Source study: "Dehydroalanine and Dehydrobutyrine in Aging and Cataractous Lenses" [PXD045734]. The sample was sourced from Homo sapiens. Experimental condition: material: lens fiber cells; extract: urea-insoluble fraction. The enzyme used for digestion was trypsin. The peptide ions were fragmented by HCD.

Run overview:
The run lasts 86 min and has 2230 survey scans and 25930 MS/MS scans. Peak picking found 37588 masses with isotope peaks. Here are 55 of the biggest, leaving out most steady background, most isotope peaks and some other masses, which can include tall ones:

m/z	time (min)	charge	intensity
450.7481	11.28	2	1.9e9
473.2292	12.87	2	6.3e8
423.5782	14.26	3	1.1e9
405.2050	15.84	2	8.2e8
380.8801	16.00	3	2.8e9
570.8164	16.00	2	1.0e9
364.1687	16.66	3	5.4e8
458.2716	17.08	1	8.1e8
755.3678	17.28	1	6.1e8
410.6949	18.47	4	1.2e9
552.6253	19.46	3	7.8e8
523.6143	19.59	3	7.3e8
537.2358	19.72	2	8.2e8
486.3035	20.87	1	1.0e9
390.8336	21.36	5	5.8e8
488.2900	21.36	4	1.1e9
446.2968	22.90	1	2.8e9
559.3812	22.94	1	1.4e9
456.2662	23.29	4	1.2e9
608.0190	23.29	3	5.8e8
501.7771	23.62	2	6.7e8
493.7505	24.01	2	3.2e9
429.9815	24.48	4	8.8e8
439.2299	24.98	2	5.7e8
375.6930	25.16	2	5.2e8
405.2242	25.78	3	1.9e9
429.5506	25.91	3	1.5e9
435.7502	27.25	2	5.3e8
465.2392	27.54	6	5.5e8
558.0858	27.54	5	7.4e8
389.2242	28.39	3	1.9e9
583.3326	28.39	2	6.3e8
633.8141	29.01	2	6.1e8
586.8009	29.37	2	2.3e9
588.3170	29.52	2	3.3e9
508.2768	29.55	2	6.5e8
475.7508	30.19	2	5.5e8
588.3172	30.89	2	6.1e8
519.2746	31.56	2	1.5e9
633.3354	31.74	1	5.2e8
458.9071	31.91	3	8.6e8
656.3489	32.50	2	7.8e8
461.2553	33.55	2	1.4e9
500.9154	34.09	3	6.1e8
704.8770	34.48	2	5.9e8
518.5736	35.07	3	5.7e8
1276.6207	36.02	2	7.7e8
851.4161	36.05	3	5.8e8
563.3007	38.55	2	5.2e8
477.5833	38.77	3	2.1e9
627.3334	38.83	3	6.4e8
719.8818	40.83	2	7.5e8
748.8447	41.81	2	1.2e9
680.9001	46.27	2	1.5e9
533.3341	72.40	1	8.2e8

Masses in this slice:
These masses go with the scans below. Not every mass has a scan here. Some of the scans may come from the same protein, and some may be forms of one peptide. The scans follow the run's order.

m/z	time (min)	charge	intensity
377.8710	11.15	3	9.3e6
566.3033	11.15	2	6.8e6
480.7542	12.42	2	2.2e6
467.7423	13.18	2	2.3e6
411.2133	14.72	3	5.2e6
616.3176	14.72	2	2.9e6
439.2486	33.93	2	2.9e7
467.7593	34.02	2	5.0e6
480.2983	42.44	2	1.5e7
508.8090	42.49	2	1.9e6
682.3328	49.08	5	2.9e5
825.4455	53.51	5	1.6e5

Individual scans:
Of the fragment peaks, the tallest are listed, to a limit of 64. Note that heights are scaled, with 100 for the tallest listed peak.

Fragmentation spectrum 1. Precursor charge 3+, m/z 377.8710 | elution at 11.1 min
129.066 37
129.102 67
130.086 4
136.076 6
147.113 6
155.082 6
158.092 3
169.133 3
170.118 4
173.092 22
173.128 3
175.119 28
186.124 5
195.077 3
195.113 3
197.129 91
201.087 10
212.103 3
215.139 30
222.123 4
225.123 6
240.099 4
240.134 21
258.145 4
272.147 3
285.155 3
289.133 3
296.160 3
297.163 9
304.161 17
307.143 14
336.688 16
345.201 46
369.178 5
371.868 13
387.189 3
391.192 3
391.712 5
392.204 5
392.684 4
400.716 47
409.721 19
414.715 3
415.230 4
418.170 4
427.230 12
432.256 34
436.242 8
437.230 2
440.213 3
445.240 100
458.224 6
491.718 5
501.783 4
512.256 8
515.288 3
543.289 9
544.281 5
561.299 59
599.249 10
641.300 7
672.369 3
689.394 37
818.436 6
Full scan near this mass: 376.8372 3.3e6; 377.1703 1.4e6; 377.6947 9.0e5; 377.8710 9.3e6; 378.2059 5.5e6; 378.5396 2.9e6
Peaks accounted for:
175.119,y1 +R
304.161,y2 +E
432.256,y3 +K
561.299,y4 +E
689.394,y5 +K
345.201,y5++
818.436,y6 +E
409.721,y6++
445.240,y7++ +A
297.163,y7+++
501.783,y8++ +I
158.092,y1-NH3
415.230,y3-NH3
543.289,y4-H2O
272.147,y4-H2O++
672.369,y5-NH3
336.688,y5-NH3++
400.716,y6-H2O++
225.123,b2-H2O
296.160,b3-H2O
215.139,a2
371.868,precursor-H2O+++
173.092,int AE-CO
201.087,int AE
240.134,int EK-H2O
258.145,int EK
369.178,int EKE-H2O
387.189,int EKE
458.224,int AEKE
Best match: EIAEKEKER, 0.99

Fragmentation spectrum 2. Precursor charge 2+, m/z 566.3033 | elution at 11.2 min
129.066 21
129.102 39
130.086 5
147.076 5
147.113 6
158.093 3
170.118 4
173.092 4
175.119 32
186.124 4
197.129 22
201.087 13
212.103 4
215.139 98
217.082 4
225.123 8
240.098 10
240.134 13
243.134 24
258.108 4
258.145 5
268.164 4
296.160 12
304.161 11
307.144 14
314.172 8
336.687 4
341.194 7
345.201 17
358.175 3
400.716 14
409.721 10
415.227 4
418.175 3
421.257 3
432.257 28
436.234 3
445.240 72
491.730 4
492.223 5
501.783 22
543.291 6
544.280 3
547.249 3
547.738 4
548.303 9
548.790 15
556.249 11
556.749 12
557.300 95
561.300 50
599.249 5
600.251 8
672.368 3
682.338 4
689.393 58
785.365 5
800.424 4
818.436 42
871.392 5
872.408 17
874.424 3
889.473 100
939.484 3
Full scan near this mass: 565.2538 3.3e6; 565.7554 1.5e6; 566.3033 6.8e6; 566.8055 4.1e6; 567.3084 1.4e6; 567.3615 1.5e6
The same neutral mass as scan 1, in a different charge state and at about the same time. The peaks in common include scan 1's y3, y4, y5, y5++, y6, y6++, y7++ and y8++.
Peaks accounted for:
175.119,y1 +R
304.161,y2 +E
432.257,y3 +K
561.300,y4 +E
689.393,y5 +K
345.201,y5++
818.436,y6 +E
409.721,y6++
889.473,y7 +A
445.240,y7++
501.783,y8++ +I
243.134,b2 +EI
314.172,b3 +A
158.093,y1-NH3
415.227,y3-NH3
543.291,y4-H2O
672.368,y5-NH3
336.687,y5-NH3++
800.424,y6-H2O
400.716,y6-H2O++
436.234,y7-H2O++
225.123,b2-H2O
296.160,b3-H2O
682.338,b6-H2O
939.484,b8-H2O
215.139,a2
557.300,precursor-H2O++
173.092,int AE-CO
201.087,int AE
240.134,int EK-H2O
258.145,int EK
Best match: EIAEKEKER, 0.99

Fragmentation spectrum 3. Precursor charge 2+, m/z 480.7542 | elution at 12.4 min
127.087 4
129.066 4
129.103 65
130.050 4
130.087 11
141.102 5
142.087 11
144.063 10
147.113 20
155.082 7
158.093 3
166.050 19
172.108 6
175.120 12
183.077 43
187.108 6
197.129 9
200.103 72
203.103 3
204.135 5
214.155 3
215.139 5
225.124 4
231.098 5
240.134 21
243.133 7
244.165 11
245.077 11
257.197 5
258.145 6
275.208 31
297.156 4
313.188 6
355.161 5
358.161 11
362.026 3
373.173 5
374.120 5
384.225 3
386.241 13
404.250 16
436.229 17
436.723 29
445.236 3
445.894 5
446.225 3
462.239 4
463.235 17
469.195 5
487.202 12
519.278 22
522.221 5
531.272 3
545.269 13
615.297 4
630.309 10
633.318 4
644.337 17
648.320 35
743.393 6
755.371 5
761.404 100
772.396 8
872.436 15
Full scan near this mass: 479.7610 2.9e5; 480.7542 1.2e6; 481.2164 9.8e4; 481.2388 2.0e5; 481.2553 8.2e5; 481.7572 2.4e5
Peaks accounted for:
147.113,y1 +K
275.208,y2 +K
404.250,y3 +E
519.278,y4 +N(deam)
648.320,y5 +E
761.404,y6 +L
445.236,y7++ +Q
200.103,b2 +AQ
313.188,b3 +L
129.103,y1-H2O
130.087,y1-NH3
257.197,y2-H2O
386.241,y3-H2O
630.309,y5-H2O
743.393,y6-H2O
872.436,y7-NH3
436.229,y7-H2O++
436.723,y7-NH3++
183.077,b2-NH3
172.108,a2
215.139,int LE-CO
225.124,int LE-H2O
240.134,int EK-H2O
243.133,int LE
245.077,int EN(deam)
258.145,int EK
355.161,int N(deam)EK-H2O
358.161,int LEN(deam)
373.173,int N(deam)EK
374.120,int EN(deam)E
487.202,int LEN(deam)E
Best match: AQLEN(deam)EKK, 0.99

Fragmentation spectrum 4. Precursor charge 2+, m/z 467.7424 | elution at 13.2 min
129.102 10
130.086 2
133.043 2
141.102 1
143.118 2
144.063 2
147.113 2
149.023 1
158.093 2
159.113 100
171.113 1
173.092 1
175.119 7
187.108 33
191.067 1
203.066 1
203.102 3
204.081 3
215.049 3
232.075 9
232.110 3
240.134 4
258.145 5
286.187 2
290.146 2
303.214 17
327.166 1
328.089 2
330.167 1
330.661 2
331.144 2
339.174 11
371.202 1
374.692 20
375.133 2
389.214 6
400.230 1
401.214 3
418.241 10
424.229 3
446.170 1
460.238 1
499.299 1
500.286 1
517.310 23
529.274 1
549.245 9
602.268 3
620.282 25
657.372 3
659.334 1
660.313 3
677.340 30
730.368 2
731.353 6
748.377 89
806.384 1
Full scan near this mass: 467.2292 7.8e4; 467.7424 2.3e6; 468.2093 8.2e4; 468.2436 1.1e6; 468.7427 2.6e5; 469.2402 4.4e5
Peaks accounted for:
147.113,y1 +K
303.214,y2 +R
418.241,y3 +D
517.310,y4 +V
677.340,y5 +C(cam)
339.174,y5++
748.377,y6 +A
374.692,y6++
424.229,y7++ +V
187.108,b2 +SV
258.145,b3 +A
129.102,y1-H2O
130.086,y1-NH3
286.187,y2-NH3
400.230,y3-H2O
401.214,y3-NH3
499.299,y4-H2O
500.286,y4-NH3
659.334,y5-H2O
660.313,y5-NH3
330.167,y5-H2O++
330.661,y5-NH3++
730.368,y6-H2O
731.353,y6-NH3
240.134,b3-H2O
159.113,a2
143.118,int VA-CO
171.113,int VA
204.081,int AC(cam)-CO
232.075,int AC(cam)
331.144,int VAC(cam)
371.202,int VDR
375.133,int C(cam)VD
446.170,int AC(cam)VD
133.043,immonium C(cam)
Best match: SVAC(cam)VDRK, 0.99

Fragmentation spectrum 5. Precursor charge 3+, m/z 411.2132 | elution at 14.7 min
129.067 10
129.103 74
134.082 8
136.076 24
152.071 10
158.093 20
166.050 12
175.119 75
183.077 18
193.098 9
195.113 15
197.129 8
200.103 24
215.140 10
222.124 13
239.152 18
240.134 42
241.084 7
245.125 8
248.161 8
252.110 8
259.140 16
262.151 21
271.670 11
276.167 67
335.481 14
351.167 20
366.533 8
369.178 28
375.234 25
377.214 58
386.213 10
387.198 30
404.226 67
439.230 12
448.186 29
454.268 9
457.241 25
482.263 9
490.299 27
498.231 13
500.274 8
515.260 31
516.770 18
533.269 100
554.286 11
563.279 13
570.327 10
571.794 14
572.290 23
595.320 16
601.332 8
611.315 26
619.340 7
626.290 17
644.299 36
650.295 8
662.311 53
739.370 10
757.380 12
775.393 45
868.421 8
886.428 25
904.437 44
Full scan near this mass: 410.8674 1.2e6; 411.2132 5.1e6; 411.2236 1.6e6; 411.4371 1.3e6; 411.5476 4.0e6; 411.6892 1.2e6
Peaks accounted for:
175.119,y1 +R
276.167,y2 +T
404.226,y3 +Q
533.269,y4 +E
662.311,y5 +E
775.393,y6 +L
904.437,y7 +E
516.770,y8++ +K
200.103,b2 +AQ
457.241,b4 +KE
570.327,b5 +L
158.093,y1-NH3
259.140,y2-NH3
386.213,y3-H2O
387.198,y3-NH3
515.260,y4-H2O
644.299,y5-H2O
757.380,y6-H2O
886.428,y7-H2O
571.794,y9-H2O++
572.290,y9-NH3++
183.077,b2-NH3
439.230,b4-H2O
500.274,int KELE
Best match: AQKELEEQTR, 0.99

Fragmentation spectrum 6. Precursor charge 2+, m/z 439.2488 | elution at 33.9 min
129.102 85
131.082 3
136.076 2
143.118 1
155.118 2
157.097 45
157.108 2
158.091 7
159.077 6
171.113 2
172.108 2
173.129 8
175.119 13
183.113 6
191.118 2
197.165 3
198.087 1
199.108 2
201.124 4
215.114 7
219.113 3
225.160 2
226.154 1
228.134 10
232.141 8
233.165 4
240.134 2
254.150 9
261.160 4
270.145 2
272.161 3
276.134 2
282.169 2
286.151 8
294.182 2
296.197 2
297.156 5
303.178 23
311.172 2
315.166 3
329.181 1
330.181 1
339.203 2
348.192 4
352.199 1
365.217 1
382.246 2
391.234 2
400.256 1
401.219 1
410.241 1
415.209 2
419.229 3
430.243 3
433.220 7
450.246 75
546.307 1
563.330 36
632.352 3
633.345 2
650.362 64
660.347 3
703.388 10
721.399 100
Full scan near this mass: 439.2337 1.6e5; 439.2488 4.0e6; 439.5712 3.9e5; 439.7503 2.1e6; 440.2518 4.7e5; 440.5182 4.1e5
Peaks accounted for:
175.119,y1 +R
232.141,y2 +G
303.178,y3 +A
450.246,y4 +F
563.330,y5 +L
282.169,y5++
650.362,y6 +S
721.399,y7 +A
157.097,b2 +GV
228.134,b3 +A
315.166,b4 +S
157.108,y1-H2O
158.091,y1-NH3
215.114,y2-NH3
286.151,y3-NH3
433.220,y4-NH3
546.307,y5-NH3
632.352,y6-H2O
352.199,y7-H2O++
297.156,b4-H2O
410.241,b5-H2O
129.102,a2
430.243,precursor-H2O++
131.082,int AS-CO
143.118,int VA-CO
159.077,int AS
171.113,int VA
173.129,int SL-CO
183.113,int SL-H2O
191.118,int FA-CO
201.124,int SL
219.113,int FA
233.165,int LF-CO
254.150,int ASL-H2O
261.160,int LF
272.161,int ASL
276.134,int FAG
330.181,int SLF-H2O
348.192,int SLF
419.229,int ASLF
Best match: GVASLFAGR, 0.99

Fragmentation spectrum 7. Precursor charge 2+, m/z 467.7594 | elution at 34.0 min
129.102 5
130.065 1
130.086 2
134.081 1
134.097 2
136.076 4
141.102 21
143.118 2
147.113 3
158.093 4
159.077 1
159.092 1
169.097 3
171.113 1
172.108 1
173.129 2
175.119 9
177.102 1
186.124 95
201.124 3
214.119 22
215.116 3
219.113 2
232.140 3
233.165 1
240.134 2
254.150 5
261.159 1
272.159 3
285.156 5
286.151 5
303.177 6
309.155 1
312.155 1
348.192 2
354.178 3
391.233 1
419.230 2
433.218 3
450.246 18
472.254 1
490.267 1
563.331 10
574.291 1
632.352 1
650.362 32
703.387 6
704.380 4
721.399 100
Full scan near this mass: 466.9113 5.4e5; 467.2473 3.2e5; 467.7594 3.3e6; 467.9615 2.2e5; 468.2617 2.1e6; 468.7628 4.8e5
Relative to scan 6, the neutral mass is about 57.02 Da heavier. The peaks in common include that scan's y1, y2, y3, y4, y5, y6 and y7. Moved by the same mass: scan 6's b2 to 214.119, b3 to 285.156.
Peaks accounted for:
175.119,y1 +R
232.140,y2 +G
303.177,y3 +A
450.246,y4 +F
563.331,y5 +L
650.362,y6 +S
721.399,y7 +A
214.119,b2 +(cam)-GV
285.156,b3 +A
158.093,y1-NH3
215.116,y2-NH3
286.151,y3-NH3
433.218,y4-NH3
354.178,b4-H2O
186.124,a2
143.118,int VA-CO
159.077,int AS
171.113,int VA
173.129,int SL-CO
201.124,int SL
219.113,int FA
233.165,int LF-CO
254.150,int ASL-H2O
261.159,int LF
272.159,int ASL
348.192,int SLF
419.230,int ASLF
Best match: (cam)-GVASLFAGR, 0.70

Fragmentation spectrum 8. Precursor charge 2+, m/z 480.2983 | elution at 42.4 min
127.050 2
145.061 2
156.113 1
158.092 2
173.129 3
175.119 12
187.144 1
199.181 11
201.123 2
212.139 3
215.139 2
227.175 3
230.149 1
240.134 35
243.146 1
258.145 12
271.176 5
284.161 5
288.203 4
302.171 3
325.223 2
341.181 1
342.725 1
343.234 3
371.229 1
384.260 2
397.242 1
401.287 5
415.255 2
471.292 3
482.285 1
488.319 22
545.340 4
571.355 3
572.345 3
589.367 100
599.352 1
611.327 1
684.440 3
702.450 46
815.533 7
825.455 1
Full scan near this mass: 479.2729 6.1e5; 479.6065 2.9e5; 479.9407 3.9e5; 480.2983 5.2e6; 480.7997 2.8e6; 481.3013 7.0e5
Peaks accounted for:
175.119,y1 +R
288.203,y2 +L
401.287,y3 +L
488.319,y4 +S
589.367,y5 +T
702.450,y6 +I
815.533,y7 +L
145.061,b2 +GS
258.145,b3 +L
371.229,b4 +I
158.092,y1-NH3
271.176,y2-NH3
384.260,y3-NH3
571.355,y5-H2O
572.345,y5-NH3
684.440,y6-H2O
342.725,y6-H2O++
127.050,b2-H2O
240.134,b3-H2O
230.149,a3
343.234,a4
471.292,precursor-H2O++
173.129,int SL-CO
187.144,int IT-CO
199.181,int LI-CO
201.123,int SL
215.139,int IT
227.175,int LI
284.161,int ITS-H2O
302.171,int ITS
415.255,int SLIT
Best match: GSLITSLLR, 0.99

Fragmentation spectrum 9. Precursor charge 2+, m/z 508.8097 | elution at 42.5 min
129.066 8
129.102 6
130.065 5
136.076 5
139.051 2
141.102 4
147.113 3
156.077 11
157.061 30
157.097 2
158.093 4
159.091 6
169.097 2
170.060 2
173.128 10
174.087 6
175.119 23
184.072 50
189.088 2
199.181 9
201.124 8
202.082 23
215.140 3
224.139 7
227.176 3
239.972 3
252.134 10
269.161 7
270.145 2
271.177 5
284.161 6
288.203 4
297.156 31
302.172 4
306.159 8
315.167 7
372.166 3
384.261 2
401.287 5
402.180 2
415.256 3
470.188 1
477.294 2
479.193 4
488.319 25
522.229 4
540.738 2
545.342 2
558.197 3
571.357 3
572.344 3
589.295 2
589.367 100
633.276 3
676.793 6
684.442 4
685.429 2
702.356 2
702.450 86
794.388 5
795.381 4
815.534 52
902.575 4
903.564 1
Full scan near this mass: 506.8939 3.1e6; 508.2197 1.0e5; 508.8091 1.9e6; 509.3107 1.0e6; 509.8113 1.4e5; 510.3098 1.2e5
Relative to scan 8, this peptide measures about 57.02 Da heavier. The peaks in common include scan 8's y1, y2, y3, y4, y5, y6 and y7. Shifted by that mass: scan 8's b2 to 202.082, b3 to 315.167.
Peaks accounted for:
175.119,y1 +R
288.203,y2 +L
401.287,y3 +L
488.319,y4 +S
589.367,y5 +T
702.450,y6 +I
815.534,y7 +L
902.575,y8 +S
202.082,b2 +(cam)-GS
315.167,b3 +L
158.093,y1-NH3
271.177,y2-NH3
384.261,y3-NH3
571.357,y5-H2O
572.344,y5-NH3
684.442,y6-H2O
685.429,y6-NH3
184.072,b2-H2O
297.156,b3-H2O
174.087,a2
173.128,int SL-CO
189.088,int TS
199.181,int LI-CO
201.124,int SL
215.140,int IT
227.176,int LI
284.161,int ITS-H2O
302.172,int ITS
415.256,int SLIT
Best match: (cam)-GSLITSLLR, 0.85

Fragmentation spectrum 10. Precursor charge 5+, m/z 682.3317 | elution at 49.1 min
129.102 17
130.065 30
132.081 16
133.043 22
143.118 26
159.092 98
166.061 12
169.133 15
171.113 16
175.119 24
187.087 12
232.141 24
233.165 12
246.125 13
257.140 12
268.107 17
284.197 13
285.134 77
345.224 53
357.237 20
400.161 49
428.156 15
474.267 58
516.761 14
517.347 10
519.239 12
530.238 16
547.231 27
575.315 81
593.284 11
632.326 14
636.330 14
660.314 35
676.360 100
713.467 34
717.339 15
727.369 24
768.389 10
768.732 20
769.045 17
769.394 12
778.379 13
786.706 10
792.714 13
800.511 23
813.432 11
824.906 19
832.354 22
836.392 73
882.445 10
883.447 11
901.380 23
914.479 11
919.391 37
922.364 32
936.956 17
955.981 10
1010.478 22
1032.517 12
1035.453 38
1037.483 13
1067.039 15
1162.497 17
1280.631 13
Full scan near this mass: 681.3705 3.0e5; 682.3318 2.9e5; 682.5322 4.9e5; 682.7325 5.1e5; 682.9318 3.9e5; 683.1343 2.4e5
Peaks accounted for:
175.119,y1 +R
232.141,y2 +G
345.224,y3 +L
474.267,y4 +E
575.315,y5 +T
676.360,y6 +T
836.392,y7 +C(cam)
1032.517,y9 +PV
516.761,y9++
1280.631,y11 +FT
824.906,y14++ +PRD
936.956,y16++ +SH
1010.478,y17++ +F
1067.039,y18++ +L
768.389,y20+++ +GI
285.134,b2 +FH
400.161,b3 +D
547.231,b4 +F
660.314,b5 +L
717.339,b6 +G
832.354,b7 +D
919.391,b8 +S
1162.497,b10 +WG
792.714,b20+++
901.380,b8-H2O
257.140,a2
143.118,int LG-CO
171.113,int LG
284.197,int GIL
133.043,immonium C(cam)
159.092,immonium W
Best match: FHDFLGDSWGILFSHPRDFTPVC(cam)TTELGR, 0.99

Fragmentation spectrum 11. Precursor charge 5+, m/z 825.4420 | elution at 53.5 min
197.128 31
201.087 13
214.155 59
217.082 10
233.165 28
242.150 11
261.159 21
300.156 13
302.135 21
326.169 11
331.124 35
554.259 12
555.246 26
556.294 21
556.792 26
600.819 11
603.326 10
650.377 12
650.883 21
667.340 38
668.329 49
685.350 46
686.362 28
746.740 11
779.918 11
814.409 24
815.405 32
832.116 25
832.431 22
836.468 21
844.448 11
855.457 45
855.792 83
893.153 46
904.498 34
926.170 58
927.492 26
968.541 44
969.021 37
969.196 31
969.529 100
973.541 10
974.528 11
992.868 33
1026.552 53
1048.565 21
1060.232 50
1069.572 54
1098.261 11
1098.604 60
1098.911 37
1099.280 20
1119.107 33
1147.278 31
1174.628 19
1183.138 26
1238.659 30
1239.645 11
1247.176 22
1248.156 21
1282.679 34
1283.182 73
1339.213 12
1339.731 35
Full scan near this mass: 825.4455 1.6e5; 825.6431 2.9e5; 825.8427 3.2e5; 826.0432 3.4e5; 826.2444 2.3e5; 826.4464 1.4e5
Peaks accounted for:
973.541,y8
650.377,y11++ +GRL
904.498,y15++
603.326,y15+++
968.541,y16++ +K
1069.572,y18++ +SD
1119.107,y19++ +V
1183.138,y20++ +Q
1247.176,y21++ +Q
1282.679,y22++ +A
855.457,y22+++
1339.213,y23++ +I
893.153,y23+++
926.170,y24+++ +V
969.196,y25+++ +E
992.868,y26+++ +A
1026.552,y27+++ +T
1060.232,y28+++ +T
242.150,b2 +QI
685.350,b6
832.431,b7 +F
1174.628,y20-NH3++
1238.659,y21-NH3++
326.169,b3-NH3
554.259,b5-H2O
555.246,b5-NH3
667.340,b6-H2O
668.329,b6-NH3
814.409,b7-H2O
815.405,b7-NH3
927.492,b8-H2O
214.155,a2
201.087,int AE
217.082,int TD
233.165,int IF-CO
261.159,int IF
300.156,int AEV
302.135,int TAE
331.124,int TDN
855.792,y22+++ M+1
969.529,y25+++ M+1
1283.182,y22++ M+1
Best match: QITDNIFLTTAEVIAQQVSDKHLEEGRLYPPLNTIR, 0.99

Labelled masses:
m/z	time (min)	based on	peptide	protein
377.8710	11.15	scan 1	EIAEKEKER	RDX
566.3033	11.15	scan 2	EIAEKEKER	RDX
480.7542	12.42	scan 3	AQLEN(deam)EKK	RDX
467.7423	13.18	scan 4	SVAC(cam)VDRK	CRTAC1
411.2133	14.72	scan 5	AQKELEEQTR	RDX
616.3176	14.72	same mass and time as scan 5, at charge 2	AQKELEEQTR	RDX
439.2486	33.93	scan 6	GVASLFAGR	CRTAC1
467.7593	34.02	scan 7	(cam)-GVASLFAGR (uncertain)	CRTAC1, if the peptide is right
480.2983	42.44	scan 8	GSLITSLLR	TP53I3
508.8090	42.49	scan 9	(cam)-GSLITSLLR	TP53I3
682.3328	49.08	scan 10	FHDFLGDSWGILFSHPRDFTPVC(cam)TTELGR	PRDX6
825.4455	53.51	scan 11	QITDNIFLTTAEVIAQQVSDKHLEEGRLYPPLNTIR	ME1

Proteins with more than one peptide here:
- Scans 1, 2, 3 and 5: 3 peptides of Radixin (RDX, P35241). These scans cover residues 321-328, 331-339 and 361-370 of its 583 residues.
- Scans 4 and 6: 2 peptides of Cartilage acidic protein 1 (CRTAC1, Q9NQ79). These scans cover residues 170-186 of its 661 residues. Scan 7 may belong here too.